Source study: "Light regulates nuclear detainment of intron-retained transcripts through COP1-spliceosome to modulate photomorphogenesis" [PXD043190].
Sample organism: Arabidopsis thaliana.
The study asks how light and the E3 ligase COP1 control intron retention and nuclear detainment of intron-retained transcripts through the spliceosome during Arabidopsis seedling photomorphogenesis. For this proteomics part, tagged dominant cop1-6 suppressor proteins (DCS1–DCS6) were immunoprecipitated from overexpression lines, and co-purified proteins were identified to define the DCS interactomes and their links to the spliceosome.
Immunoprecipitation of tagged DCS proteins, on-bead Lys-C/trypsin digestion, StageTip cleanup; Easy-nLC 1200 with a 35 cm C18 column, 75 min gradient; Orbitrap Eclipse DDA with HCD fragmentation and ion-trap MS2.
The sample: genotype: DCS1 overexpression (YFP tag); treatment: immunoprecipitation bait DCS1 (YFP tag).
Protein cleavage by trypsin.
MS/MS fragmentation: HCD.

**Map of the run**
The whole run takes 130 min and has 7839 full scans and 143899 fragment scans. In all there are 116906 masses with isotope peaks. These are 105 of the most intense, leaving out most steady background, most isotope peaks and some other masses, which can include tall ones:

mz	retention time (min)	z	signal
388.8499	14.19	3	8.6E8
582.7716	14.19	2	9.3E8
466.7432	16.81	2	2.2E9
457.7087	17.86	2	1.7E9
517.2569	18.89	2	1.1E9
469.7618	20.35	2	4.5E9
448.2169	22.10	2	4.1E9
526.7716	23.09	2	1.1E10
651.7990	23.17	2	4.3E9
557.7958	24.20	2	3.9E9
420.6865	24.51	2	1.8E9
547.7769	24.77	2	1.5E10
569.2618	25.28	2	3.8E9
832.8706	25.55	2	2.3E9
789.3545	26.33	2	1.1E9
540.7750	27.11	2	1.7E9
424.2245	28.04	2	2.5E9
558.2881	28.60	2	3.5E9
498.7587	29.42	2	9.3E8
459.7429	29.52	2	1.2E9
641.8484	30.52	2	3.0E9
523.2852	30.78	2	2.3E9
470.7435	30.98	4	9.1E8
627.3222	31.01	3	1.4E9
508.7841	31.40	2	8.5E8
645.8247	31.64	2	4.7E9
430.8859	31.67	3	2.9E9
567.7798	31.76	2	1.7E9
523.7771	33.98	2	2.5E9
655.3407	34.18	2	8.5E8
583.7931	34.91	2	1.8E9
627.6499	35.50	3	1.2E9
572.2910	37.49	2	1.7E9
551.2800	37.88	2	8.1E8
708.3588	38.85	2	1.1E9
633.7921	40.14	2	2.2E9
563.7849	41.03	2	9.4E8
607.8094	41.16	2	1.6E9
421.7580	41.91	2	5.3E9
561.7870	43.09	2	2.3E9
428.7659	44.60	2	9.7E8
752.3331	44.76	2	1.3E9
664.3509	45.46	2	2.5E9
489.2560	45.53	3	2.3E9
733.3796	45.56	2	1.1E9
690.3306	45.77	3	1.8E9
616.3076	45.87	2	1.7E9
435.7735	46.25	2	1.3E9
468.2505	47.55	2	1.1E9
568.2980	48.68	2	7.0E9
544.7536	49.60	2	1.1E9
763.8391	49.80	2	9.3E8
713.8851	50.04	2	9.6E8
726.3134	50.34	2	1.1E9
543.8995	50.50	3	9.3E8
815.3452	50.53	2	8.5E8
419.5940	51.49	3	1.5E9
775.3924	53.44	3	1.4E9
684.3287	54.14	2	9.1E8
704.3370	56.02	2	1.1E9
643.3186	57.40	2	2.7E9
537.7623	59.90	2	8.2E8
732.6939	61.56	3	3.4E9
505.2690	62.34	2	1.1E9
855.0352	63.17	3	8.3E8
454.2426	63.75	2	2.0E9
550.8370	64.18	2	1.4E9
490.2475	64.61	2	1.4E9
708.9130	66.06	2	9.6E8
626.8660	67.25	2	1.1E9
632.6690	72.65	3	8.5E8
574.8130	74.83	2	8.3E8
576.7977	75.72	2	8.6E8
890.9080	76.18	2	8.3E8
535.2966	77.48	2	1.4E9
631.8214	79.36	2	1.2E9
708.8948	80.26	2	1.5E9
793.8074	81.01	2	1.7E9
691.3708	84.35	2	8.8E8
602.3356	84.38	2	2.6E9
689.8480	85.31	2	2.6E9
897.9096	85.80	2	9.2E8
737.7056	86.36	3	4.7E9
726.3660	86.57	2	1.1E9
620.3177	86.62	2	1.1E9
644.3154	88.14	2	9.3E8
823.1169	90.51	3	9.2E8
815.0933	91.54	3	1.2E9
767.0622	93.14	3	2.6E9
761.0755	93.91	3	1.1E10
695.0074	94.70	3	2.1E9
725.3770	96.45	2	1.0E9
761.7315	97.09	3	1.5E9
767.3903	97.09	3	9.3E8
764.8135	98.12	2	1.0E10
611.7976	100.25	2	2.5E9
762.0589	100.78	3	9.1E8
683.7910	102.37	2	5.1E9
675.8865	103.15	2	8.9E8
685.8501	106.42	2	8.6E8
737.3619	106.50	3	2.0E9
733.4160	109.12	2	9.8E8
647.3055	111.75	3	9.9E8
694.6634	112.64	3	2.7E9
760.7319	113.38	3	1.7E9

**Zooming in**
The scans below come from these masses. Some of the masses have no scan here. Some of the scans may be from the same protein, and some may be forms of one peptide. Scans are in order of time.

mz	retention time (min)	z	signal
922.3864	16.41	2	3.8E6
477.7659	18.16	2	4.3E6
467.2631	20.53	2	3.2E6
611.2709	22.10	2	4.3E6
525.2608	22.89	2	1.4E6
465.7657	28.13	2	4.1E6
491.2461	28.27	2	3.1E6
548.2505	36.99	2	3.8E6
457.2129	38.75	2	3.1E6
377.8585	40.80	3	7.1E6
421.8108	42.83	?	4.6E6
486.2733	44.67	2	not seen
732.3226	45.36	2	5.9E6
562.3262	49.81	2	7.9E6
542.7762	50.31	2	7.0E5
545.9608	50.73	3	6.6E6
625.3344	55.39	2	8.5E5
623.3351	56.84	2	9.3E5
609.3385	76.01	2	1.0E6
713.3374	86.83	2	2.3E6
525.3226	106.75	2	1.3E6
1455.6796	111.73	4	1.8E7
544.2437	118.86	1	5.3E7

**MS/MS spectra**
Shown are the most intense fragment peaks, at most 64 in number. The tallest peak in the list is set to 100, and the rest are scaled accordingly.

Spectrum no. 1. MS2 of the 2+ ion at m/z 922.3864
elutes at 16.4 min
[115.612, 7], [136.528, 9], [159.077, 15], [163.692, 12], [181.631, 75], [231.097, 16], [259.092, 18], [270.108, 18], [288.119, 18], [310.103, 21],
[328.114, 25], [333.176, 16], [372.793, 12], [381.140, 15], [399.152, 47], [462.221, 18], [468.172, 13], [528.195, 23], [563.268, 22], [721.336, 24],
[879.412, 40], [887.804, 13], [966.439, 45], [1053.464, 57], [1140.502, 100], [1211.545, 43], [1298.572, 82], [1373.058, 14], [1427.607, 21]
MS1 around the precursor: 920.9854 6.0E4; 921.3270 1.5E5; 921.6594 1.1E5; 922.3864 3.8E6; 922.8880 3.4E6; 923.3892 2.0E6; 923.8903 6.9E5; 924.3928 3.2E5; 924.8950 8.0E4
Best match: EESAESASSSGTGTTEGEK
Est. probability: 99%
Assigned peaks:
1140.502 → y12
1298.572 → y14
1053.464 → y11
399.152 → b4-H2O
966.439 → y10
1211.545 → y13
879.412 → y9
328.114 → b3-H2O
721.336 → y7
528.195 → b5-H2O
563.268 → y5
1427.607 → y15
462.221 → y4
259.092 → b2
288.119 → internal ESA
270.108 → internal ESA-H2O
333.176 → y3
231.097 → a2
159.077 → internal SA

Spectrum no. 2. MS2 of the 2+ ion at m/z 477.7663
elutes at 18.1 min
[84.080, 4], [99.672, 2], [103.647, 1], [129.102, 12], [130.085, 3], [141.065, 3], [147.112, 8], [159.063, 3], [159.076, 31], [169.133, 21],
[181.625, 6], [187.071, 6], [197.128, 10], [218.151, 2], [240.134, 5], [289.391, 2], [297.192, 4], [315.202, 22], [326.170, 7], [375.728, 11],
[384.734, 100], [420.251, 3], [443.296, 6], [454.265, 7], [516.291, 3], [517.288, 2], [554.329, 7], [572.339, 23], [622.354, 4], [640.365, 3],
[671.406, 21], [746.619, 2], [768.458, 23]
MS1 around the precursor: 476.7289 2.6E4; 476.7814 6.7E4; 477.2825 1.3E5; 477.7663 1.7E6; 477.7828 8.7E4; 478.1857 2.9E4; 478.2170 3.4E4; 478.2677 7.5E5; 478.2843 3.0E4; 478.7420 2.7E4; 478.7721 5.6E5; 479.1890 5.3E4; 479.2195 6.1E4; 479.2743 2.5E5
Best match: DAPVEKPAK
Est. probability: 99%
Assigned peaks:
384.734 → y7++
159.076 → a2
572.339 → y5
768.458 → y7
315.202 → y3
671.406 → y6
169.133 → internal PV-CO
129.102 → y1-H2O
375.728 → y7-H2O++
197.128 → internal PV
147.112 → y1
326.170 → internal PVE
554.329 → y5-H2O
454.265 → internal PVEK
443.296 → y4
187.071 → b2
84.080 → K-NH3 immonium
622.354 → internal PVEKPA
297.192 → y3-H2O
420.251 → y8++
130.085 → y1-NH3
218.151 → y2

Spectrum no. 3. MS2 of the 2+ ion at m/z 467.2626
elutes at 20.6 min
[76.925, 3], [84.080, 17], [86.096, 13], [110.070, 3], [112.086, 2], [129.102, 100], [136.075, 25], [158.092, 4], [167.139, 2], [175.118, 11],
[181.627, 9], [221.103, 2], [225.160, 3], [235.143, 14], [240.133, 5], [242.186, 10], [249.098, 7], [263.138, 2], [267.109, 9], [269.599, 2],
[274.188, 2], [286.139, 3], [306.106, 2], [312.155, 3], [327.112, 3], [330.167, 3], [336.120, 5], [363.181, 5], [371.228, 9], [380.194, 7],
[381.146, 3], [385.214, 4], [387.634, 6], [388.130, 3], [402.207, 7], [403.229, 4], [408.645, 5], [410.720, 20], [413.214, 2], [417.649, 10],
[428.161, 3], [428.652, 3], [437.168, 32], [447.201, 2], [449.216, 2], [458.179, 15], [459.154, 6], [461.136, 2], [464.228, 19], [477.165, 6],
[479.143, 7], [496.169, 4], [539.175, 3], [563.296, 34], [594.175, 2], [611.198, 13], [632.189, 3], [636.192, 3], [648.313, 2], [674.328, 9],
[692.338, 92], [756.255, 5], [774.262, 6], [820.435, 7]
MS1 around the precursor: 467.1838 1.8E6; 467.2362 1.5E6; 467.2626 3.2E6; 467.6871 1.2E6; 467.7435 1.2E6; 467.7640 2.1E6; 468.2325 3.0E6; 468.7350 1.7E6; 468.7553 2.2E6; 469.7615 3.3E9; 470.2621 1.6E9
Best match: LKEVTMGR
Est. probability: 99%
Assigned peaks:
692.338 → y6
563.296 → y5
410.720 → y7++
464.228 → y4
84.080 → K-NH3 immonium
86.096 → L/I immonium
175.118 → y1
242.186 → b2
371.228 → b3
674.328 → y6-H2O
820.435 → y7
402.207 → y7-NH3++
363.181 → y3
158.092 → y1-NH3
225.160 → b2-NH3
312.155 → internal EVT-H2O
330.167 → internal EVT
447.201 → y4-NH3
112.086 → R-NH3 immonium

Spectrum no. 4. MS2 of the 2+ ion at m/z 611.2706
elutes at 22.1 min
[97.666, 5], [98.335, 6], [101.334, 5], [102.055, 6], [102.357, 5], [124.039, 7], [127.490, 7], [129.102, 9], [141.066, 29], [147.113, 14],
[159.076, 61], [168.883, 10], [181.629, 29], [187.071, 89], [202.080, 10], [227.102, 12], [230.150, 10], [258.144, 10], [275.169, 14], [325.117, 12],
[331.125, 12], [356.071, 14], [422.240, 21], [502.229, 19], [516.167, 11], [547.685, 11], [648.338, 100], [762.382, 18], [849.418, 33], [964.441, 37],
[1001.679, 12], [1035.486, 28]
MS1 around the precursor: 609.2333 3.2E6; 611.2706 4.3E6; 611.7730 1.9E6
Best match: GEADSNPEFQK
Est. probability: 99%
Assigned peaks:
648.338 → y5
187.071 → b2
159.076 → a2
964.441 → y8
849.418 → y7
1035.486 → y9
422.240 → y3
502.229 → internal PEFQ
762.382 → y6
147.113 → y1
275.169 → y2
227.102 → internal PE
258.144 → y2-NH3
129.102 → y1-H2O
102.055 → E immonium

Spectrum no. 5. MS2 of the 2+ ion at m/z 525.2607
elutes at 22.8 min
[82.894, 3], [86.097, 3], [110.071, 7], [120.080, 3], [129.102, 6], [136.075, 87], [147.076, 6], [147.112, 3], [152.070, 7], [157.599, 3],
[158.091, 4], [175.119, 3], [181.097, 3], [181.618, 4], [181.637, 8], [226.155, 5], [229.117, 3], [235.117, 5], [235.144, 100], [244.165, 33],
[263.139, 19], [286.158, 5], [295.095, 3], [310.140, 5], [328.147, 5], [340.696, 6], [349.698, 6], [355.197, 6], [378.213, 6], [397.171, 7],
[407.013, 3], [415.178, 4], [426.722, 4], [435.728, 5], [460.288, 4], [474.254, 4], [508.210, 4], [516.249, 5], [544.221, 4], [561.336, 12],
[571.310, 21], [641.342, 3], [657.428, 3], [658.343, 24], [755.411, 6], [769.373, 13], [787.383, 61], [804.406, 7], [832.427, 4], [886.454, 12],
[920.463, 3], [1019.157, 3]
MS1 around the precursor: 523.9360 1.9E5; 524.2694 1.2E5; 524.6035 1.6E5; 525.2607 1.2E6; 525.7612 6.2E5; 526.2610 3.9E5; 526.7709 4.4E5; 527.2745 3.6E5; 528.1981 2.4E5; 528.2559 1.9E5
Best match: YVESPTEPK
Est. probability: 99%
Assigned peaks:
235.144 → a2
136.075 → Y immonium
787.383 → y7
244.165 → y2
658.343 → y6
571.310 → y5
263.139 → b2
769.373 → y7-H2O
886.454 → y8
129.102 → y1-H2O
355.197 → y3-H2O
516.249 → prec-H2O++
286.158 → y5++
226.155 → y2-H2O
474.254 → y4
147.112 → y1
229.117 → y4-NH3++

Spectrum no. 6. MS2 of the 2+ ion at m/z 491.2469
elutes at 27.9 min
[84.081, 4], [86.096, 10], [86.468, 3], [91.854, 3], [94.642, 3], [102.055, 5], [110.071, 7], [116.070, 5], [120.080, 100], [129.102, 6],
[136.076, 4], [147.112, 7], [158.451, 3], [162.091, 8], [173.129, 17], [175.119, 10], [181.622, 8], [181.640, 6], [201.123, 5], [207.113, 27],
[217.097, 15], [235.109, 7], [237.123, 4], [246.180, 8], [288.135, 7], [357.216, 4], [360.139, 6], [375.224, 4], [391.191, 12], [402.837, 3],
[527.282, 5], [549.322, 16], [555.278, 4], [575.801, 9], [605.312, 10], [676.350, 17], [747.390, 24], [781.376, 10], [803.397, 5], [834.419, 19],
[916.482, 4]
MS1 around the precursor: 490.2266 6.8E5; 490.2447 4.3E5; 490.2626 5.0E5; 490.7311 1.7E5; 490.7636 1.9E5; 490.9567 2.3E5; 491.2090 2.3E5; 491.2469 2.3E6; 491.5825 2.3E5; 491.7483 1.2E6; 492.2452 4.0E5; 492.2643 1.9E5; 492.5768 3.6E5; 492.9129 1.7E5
Best match: FSAATEEVK
Est. probability: 99%
Assigned peaks:
120.080 → F immonium
207.113 → a2
747.390 → y7
834.419 → y8
676.350 → y6
217.097 → b2-H2O
605.312 → y5
246.180 → y2
147.112 → y1
235.109 → b2
288.135 → b3-H2O
129.102 → y1-H2O
360.139 → internal TEE
102.055 → E immonium
357.216 → y3-H2O
375.224 → y3
84.081 → K-NH3 immonium

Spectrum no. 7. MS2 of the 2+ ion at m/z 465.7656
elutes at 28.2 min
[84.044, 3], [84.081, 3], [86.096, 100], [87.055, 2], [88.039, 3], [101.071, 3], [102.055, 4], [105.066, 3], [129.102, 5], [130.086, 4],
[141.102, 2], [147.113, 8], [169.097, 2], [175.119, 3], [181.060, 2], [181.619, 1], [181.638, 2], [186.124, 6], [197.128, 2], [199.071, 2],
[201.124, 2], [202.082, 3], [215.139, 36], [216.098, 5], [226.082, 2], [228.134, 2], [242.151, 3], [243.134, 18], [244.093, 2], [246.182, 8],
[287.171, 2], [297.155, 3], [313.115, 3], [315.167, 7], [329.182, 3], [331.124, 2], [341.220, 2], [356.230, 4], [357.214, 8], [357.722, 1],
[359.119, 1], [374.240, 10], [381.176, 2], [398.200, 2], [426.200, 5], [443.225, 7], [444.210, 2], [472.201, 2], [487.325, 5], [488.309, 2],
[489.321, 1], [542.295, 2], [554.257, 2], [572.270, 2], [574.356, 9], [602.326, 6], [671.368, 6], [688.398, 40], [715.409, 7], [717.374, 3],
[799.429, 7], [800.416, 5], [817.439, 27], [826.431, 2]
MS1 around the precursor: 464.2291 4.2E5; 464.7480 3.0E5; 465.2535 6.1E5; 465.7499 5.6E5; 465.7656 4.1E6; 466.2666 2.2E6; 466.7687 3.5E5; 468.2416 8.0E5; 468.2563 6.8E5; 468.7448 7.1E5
Best match: IENSLQVK
Est. probability: 99%
Assigned peaks:
86.096 → L/I immonium
688.398 → y6
215.139 → a2
817.439 → y7
243.134 → b2
374.240 → y3
574.356 → y5
246.182 → y2
357.214 → y3-NH3
147.113 → y1
315.167 → internal NSL
443.225 → internal NSLQ
799.429 → y7-H2O
671.368 → y6-NH3
216.098 → internal EN-CO
426.200 → b4-H2O
487.325 → y4
800.416 → y7-NH3
129.102 → y1-H2O
356.230 → y3-H2O
102.055 → E immonium
130.086 → y1-NH3
202.082 → internal NS
84.081 → K-NH3 immonium
84.044 → E-H2O immonium
242.151 → internal LQ
329.182 → a3
101.071 → Q immonium
297.155 → internal NSL-H2O
313.115 → internal ENS-H2O
226.082 → internal EN-H2O
244.093 → internal EN
444.210 → b4
87.055 → N immonium
228.134 → internal QV
331.124 → internal ENS
341.220 → internal LQV
201.124 → internal SL

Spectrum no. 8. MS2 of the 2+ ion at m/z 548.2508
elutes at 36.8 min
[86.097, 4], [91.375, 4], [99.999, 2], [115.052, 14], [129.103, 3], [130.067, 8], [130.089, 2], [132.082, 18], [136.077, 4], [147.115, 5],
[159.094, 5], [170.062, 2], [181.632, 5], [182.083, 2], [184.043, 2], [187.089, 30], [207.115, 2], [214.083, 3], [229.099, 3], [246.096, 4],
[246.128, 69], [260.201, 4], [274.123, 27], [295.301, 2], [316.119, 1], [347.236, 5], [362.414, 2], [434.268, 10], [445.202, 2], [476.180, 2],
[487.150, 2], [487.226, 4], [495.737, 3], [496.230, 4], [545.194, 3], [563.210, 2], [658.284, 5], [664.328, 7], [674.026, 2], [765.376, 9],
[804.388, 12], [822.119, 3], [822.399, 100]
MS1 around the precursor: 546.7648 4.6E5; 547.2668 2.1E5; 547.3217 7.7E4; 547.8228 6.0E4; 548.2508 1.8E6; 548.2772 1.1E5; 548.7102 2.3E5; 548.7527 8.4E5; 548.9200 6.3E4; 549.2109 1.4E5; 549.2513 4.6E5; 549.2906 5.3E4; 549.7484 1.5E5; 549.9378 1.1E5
Best match: SWGTDDSSLK
Est. probability: 99%
Assigned peaks:
822.399 → y8
246.128 → a2
274.123 → b2
804.388 → y8-H2O
434.268 → y4
765.376 → y7
664.328 → y6
347.236 → y3
147.115 → y1
159.094 → W immonium
260.201 → y2
496.230 → y9-NH3++
86.097 → L/I immonium
495.737 → y9-H2O++
129.103 → y1-H2O
130.089 → y1-NH3

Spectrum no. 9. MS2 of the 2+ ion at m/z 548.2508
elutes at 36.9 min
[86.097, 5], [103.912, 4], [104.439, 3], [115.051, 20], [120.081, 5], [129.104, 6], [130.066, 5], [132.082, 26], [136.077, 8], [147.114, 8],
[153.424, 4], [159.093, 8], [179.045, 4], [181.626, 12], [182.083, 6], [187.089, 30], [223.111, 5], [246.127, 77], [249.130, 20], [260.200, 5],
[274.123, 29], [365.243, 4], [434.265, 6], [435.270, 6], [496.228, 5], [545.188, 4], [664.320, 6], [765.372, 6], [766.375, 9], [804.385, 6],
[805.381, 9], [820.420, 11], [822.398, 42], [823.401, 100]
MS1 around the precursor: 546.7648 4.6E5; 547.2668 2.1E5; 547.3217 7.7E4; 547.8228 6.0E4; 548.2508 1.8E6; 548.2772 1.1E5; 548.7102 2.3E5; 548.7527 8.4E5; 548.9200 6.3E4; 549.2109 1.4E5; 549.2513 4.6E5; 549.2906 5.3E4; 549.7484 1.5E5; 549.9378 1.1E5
The same precursor as scan 8 and at about the same time. Recurring here: that scan's b2, y1, y2, y4, y6, y7 and y8.
Best match: SWGTDDSSLK
Est. probability: 99%
Assigned peaks:
246.127 → a2
822.398 → y8
274.123 → b2
147.114 → y1
159.093 → W immonium
664.320 → y6
129.104 → y1-H2O
765.372 → y7
804.385 → y8-H2O
434.265 → y4
86.097 → L/I immonium
496.228 → y9-NH3++
260.200 → y2

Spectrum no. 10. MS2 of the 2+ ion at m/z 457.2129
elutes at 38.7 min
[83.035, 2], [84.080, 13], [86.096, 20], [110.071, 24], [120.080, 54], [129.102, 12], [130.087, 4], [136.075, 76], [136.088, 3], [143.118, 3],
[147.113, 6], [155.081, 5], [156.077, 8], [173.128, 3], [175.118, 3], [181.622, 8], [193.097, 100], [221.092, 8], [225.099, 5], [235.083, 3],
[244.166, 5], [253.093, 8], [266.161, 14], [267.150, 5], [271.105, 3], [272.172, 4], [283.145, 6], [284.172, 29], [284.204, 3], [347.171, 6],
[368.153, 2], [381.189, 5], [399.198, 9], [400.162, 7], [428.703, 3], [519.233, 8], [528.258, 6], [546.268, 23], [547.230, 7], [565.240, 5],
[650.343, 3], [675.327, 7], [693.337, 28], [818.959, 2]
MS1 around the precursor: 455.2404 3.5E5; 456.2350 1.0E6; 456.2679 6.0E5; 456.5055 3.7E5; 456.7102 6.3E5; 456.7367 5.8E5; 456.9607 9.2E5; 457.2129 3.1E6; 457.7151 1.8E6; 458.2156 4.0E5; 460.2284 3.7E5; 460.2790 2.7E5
Best match: GYFFDHK
Est. probability: 99%
Assigned peaks:
193.097 → a2
136.075 → Y immonium
120.080 → F immonium
284.172 → y2
693.337 → y5
110.071 → H immonium
546.268 → y4
266.161 → y2-H2O
84.080 → K-NH3 immonium
129.102 → y1-H2O
399.198 → y3
221.092 → b2
253.093 → internal DH
547.230 → internal FFDH
675.327 → y5-H2O
400.162 → internal FDH
528.258 → y4-H2O
347.171 → y5++
147.113 → y1
381.189 → y3-H2O
225.099 → internal DH-CO
130.087 → y1-NH3
428.703 → y6++

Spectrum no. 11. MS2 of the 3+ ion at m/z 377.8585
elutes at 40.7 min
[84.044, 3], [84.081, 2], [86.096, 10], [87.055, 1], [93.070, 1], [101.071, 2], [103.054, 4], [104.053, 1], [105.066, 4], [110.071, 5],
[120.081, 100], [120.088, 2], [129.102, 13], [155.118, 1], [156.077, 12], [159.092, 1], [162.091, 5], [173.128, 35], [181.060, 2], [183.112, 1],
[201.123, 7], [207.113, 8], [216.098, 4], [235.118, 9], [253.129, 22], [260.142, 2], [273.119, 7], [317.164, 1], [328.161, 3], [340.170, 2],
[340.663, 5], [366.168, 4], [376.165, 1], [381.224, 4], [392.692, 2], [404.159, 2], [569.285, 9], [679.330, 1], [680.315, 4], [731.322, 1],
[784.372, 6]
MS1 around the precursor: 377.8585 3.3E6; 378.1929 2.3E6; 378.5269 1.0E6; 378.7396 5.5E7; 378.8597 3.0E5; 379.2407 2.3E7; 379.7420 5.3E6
Best match: FSLSQGMKPH
Est. probability: 99%
Assigned peaks:
120.081 → F immonium
173.128 → internal SL-CO
253.129 → y2
156.077 → y1
86.096 → L/I immonium
569.285 → y5
235.118 → y2-H2O
207.113 → a2
273.119 → internal SQG
201.123 → internal SL
784.372 → y7
340.663 → y6-NH3++
110.071 → H immonium
216.098 → internal SQ
680.315 → y6-NH3
381.224 → y3
84.044 → Q-NH3 immonium
392.692 → y7++
101.071 → Q immonium
260.142 → internal MK
404.159 → internal SQGM
84.081 → K-NH3 immonium
183.112 → internal SL-H2O
317.164 → internal GMK
104.053 → M immonium

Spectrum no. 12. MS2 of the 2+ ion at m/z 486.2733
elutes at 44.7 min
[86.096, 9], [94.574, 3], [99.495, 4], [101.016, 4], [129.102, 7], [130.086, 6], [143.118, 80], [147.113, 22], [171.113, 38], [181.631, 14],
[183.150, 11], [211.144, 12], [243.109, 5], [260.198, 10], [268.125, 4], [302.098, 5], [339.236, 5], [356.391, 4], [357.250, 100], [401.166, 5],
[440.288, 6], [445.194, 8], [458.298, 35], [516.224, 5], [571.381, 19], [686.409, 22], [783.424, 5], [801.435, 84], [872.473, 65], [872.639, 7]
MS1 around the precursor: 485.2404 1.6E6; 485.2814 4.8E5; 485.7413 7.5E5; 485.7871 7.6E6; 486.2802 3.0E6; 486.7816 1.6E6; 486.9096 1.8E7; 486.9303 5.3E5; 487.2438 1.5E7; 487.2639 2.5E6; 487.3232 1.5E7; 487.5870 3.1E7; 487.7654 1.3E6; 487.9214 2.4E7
Best match: VADDITPLK
Est. probability: 99%
Assigned peaks:
357.250 → y3
801.435 → y7
143.118 → a2
872.473 → y8
171.113 → b2
458.298 → y4
147.113 → y1
686.409 → y6
571.381 → y5
211.144 → internal PL
183.150 → internal PL-CO
260.198 → y2
86.096 → L/I immonium
445.194 → internal DDIT
129.102 → y1-H2O
130.086 → y1-NH3
440.288 → y4-H2O
401.166 → b4
783.424 → y7-H2O
302.098 → internal ADD
339.236 → y3-H2O

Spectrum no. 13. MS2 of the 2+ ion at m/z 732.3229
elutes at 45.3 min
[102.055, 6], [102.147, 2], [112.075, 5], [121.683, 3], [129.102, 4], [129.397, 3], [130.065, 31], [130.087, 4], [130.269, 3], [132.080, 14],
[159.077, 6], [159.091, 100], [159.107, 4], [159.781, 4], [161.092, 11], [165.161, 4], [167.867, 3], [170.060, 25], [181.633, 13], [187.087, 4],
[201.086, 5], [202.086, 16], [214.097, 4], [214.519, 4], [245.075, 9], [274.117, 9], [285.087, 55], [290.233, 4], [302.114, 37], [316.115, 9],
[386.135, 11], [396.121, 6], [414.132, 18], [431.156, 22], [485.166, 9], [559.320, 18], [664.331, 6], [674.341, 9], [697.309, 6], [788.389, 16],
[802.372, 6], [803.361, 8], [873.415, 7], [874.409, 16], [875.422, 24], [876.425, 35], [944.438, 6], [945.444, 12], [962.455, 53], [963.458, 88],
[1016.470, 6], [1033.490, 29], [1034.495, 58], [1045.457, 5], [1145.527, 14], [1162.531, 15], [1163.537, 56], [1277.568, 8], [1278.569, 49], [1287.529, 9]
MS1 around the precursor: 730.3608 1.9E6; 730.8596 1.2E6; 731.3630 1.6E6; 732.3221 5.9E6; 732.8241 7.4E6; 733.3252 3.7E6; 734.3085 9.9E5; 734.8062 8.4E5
Best match: WDEASSNDRLEAA
Est. probability: 99%
Assigned peaks:
159.091 → W immonium
962.455 → y9
302.114 → b2
1033.490 → y10
875.422 → y8
431.156 → b3
559.320 → y5
788.389 → y7
1162.531 → y11
161.092 → y2
316.115 → internal DEA
274.117 → a2
674.341 → y6
1277.568 → y12
102.055 → E immonium
944.438 → y9-H2O
1016.470 → y10-NH3

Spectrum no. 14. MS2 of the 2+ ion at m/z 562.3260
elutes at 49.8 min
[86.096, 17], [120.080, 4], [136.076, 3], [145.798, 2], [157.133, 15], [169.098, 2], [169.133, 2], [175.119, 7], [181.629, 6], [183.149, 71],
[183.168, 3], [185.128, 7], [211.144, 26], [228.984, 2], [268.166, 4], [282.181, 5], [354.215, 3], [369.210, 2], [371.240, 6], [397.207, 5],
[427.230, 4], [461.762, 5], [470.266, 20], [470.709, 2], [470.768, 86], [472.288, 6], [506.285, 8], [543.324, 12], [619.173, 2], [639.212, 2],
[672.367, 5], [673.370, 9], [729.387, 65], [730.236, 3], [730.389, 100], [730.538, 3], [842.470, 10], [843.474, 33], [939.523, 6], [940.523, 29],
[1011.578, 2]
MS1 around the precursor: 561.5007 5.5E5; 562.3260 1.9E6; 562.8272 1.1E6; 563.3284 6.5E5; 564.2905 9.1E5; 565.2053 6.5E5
Best match: LAPIGEATPVR
Est. probability: 99%
Assigned peaks:
729.387 → y7
470.266 → y9++
86.096 → L/I immonium
157.133 → a2
543.324 → y5
842.470 → y8
185.128 → b2
175.119 → y1
472.288 → y4
371.240 → y3
939.523 → y9
282.181 → b3
397.207 → internal PIGE
672.367 → y6
268.166 → internal PIG
354.215 → y3-NH3
369.210 → internal ATPV

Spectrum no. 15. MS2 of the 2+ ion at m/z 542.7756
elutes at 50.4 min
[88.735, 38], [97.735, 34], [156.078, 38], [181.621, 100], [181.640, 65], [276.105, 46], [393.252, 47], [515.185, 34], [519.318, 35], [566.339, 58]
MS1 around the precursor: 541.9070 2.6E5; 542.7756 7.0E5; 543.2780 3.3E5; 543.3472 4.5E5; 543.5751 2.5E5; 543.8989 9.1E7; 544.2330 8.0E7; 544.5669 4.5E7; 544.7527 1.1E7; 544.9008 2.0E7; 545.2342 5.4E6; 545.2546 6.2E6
Best match: M(ox)QVGSPISLH
Est. probability: 50%
Assigned peaks:
566.339 → y5
276.105 → b2
156.078 → y1

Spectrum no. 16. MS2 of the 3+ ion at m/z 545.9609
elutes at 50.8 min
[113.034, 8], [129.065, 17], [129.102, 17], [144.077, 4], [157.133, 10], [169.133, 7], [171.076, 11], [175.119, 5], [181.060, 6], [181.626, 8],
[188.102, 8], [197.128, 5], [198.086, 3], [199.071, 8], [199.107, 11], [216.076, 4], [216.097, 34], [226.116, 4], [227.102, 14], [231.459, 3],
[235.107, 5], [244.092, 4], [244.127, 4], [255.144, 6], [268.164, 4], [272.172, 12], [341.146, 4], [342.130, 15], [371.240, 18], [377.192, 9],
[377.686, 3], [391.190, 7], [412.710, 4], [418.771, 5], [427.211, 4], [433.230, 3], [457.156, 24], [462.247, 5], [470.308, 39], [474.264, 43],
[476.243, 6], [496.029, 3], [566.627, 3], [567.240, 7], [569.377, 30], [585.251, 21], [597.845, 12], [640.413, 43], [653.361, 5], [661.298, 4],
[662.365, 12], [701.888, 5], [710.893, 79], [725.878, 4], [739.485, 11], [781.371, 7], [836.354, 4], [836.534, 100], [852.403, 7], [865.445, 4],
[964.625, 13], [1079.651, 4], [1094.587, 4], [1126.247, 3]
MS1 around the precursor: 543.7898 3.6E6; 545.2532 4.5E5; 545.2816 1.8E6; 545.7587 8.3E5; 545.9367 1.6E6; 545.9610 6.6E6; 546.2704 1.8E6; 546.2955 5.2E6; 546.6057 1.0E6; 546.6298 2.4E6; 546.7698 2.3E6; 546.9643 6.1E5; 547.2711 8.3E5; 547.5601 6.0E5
Best match: TNPEDDKPVAVVVPR
Est. probability: 99%
Assigned peaks:
836.534 → y8
710.893 → y13++
640.413 → y6
474.264 → y13+++
470.308 → y4
216.097 → b2
569.377 → y5
457.156 → internal PEDD
585.251 → internal PEDDK
371.240 → y3
342.130 → internal PED
227.102 → internal PE
964.625 → y9
662.365 → y12++
272.172 → y2
597.845 → y11++
739.485 → y7
199.107 → internal PE-CO
199.071 → b2-NH3
188.102 → a2
169.133 → internal PV-CO
255.144 → y2-NH3
701.888 → y13-H2O++
418.771 → y8++
175.119 → y1
197.128 → internal PV
653.361 → y12-H2O++
1079.651 → y10
244.127 → internal DK
341.146 → internal NPE
268.164 → internal PVA
198.086 → b2-H2O

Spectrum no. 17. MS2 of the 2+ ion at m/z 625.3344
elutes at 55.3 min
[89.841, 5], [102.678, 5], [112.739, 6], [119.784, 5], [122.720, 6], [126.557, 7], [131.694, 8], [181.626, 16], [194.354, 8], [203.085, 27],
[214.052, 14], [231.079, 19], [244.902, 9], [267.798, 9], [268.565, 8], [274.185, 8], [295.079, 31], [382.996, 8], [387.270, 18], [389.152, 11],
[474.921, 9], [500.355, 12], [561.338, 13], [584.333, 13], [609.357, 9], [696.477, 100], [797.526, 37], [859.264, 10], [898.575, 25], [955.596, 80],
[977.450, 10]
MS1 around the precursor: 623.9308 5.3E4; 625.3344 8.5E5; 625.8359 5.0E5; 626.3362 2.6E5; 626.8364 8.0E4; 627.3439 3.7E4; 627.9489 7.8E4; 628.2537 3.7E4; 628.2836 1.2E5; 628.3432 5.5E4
Best match: M(ox)M(ox)GTTPVIIVR
Est. probability: 99%
Assigned peaks:
696.477 → y6
955.596 → y9
797.526 → y7
295.079 → b2
898.575 → y8
231.079 → b2-CH4SO
387.270 → y3
500.355 → y4
389.152 → b4-CH4SO
274.185 → y2

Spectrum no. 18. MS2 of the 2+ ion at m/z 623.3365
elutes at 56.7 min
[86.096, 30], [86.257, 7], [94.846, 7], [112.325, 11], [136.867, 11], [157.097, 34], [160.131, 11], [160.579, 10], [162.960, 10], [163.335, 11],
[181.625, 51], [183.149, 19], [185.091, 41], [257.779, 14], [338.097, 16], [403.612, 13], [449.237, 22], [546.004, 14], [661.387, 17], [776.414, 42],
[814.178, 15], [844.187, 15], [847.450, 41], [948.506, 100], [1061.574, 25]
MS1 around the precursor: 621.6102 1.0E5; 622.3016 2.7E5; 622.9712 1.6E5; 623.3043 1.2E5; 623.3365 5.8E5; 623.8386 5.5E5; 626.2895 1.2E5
Best match: SPITADIVSGASK
Est. probability: 99%
Assigned peaks:
948.506 → y10
776.414 → y8
185.091 → b2
847.450 → y9
157.097 → a2
86.096 → L/I immonium
1061.574 → y11
449.237 → y5
661.387 → y7

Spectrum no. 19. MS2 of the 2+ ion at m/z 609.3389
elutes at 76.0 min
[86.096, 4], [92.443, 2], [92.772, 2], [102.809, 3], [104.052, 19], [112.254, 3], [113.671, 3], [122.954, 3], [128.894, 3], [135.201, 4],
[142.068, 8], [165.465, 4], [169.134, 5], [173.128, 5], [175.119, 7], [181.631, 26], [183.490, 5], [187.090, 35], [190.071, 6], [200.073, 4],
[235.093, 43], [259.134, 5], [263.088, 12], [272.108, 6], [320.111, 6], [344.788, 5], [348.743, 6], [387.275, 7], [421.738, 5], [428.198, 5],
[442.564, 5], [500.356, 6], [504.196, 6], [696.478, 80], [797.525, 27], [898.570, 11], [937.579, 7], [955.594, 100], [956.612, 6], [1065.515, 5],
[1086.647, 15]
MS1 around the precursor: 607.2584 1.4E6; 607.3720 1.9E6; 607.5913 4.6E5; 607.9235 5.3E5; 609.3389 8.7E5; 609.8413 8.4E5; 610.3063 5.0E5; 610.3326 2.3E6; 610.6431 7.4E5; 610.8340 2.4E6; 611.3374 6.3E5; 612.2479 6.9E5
Relative to scan 17, this peptide measures about 31.99 Da lighter. Shared peaks include scan 17's y3, y4, y6, y7, y8 and y9. Shifted by that mass: that scan's b2 to 263.088.
Best match: MMGTTPVIIVR
Est. probability: 99%
Assigned peaks:
955.594 → y9
696.478 → y6
235.093 → a2
797.525 → y7
104.052 → M immonium
263.088 → b2
898.570 → y8
937.579 → y9-H2O
387.275 → y3
175.119 → y1
320.111 → b3
348.743 → y6++
500.356 → y4
504.196 → b5-H2O
86.096 → L/I immonium

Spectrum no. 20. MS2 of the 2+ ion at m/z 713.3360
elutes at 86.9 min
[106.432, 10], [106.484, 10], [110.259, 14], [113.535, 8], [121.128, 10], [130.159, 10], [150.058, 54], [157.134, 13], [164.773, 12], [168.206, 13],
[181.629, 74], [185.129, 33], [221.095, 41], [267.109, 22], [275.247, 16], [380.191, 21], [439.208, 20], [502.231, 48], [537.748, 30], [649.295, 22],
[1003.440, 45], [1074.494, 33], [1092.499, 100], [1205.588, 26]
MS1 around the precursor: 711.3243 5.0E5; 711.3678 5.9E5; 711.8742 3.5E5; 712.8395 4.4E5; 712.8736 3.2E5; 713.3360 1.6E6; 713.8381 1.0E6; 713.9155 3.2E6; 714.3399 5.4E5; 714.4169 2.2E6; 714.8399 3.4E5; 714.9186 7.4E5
Best match: EHIPDGLDGSALAM
Est. probability: 99%
Assigned peaks:
1092.499 → b11
150.058 → y1
502.231 → b10-H2O++
1003.440 → b10-H2O
221.095 → y2
1074.494 → b11-H2O
185.129 → internal AL
537.748 → b11-H2O++
1205.588 → b12
649.295 → b6
267.109 → b2
380.191 → b3
439.208 → b8++
157.134 → internal AL-CO

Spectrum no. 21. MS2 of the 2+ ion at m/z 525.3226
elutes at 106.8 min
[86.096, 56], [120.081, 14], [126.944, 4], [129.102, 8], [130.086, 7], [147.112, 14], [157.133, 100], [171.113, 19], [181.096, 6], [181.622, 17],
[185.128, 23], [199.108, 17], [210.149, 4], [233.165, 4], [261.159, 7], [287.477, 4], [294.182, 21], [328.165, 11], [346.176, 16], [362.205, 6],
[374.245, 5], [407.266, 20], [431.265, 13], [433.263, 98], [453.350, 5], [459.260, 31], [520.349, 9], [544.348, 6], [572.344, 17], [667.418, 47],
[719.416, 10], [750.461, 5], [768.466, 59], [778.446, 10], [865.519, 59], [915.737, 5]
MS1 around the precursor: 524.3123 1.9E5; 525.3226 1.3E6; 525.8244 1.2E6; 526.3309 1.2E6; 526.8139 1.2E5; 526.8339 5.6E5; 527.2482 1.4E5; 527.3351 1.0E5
Best match: ALPTFILFK
Est. probability: 99%
Assigned peaks:
157.133 → a2
433.263 → y7++
865.519 → y7
768.466 → y6
86.096 → L/I immonium
667.418 → y5
459.260 → internal LPTF
185.128 → b2
294.182 → y2
407.266 → y3
171.113 → internal PT-CO
199.108 → internal PT
572.344 → internal PTFIL
346.176 → internal PTF
147.112 → y1
120.081 → F immonium
328.165 → internal PTF-H2O
719.416 → internal PTFILF
520.349 → y4
129.102 → y1-H2O
130.086 → y1-NH3
261.159 → internal FI
362.205 → internal TFI
181.096 → internal PT-H2O
750.461 → y6-H2O
374.245 → internal FIL
233.165 → internal FI-CO

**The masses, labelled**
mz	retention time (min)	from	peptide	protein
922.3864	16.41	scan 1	EESAESASSSGTGTTEGEK	TIM44-2
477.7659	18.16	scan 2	DAPVEKPAK	RPL6A
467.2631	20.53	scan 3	LKEVTMGR	F20D10.340
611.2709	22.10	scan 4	GEADSNPEFQK	TIM44-2
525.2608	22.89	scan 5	YVESPTEPK	MAB16.20
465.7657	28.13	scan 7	IENSLQVK	At1g43560
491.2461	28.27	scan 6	FSAATEEVK	TIM44-2
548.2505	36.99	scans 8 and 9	SWGTDDSSLK	RBG4
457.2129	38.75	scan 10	GYFFDHK	TIM44-2
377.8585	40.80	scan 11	FSLSQGMKPH	RPL6A
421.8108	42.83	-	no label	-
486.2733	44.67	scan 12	VADDITPLK	MAB16.20
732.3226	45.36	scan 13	WDEASSNDRLEAA	RICE1
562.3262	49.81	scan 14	LAPIGEATPVR	NIA2
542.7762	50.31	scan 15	M(ox)QVGSPISLH (uncertain)	T27G7.21 (Q9SJE0), if the peptide is right
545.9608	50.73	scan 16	TNPEDDKPVAVVVPR	EGY2
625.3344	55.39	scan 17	M(ox)M(ox)GTTPVIIVR	TIM44-2
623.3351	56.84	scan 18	SPITADIVSGASK	MAB16.20
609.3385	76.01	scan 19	MMGTTPVIIVR	TIM44-2
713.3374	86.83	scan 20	EHIPDGLDGSALAM	NIA2
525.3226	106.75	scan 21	ALPTFILFK	At1g43560 (or a close relative)
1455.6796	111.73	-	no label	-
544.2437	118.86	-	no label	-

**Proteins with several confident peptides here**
- Scans 1, 4, 6, 10, 17 and 19: 5 peptides of Mitochondrial import inner membrane translocase subunit TIM44-2 (TIM44-2, Q5XF06). These scans cover residues 57-67, 123-131, 139-157, 375-381 and 395-405 of its 469 residues.
- Scans 2 and 11: 2 peptides of Large ribosomal subunit protein eL6z (RPL6A, Q9FZ76). These scans cover residues 55-63 and 220-229 of its 233 residues.
- Scans 5, 12 and 18: 3 peptides of Alpha/beta-Hydrolases superfamily protein (MAB16.20, F4K2Y3). These scans cover residues 77-89, 296-304 and 716-724 of its 730 residues.
- Scans 7 and 21: 2 peptides of Thioredoxin Y2, chloroplastic (At1g43560, Q8L7S9). These scans cover residues 130-138 and 159-166 of its 167 residues. 1 of the peptides could also come from a close relative.
- Scans 14 and 20: 2 peptides of Nitrate reductase [NADH] 2 (NIA2, P11035). These scans cover residues 642-652 and 874-887 of its 917 residues.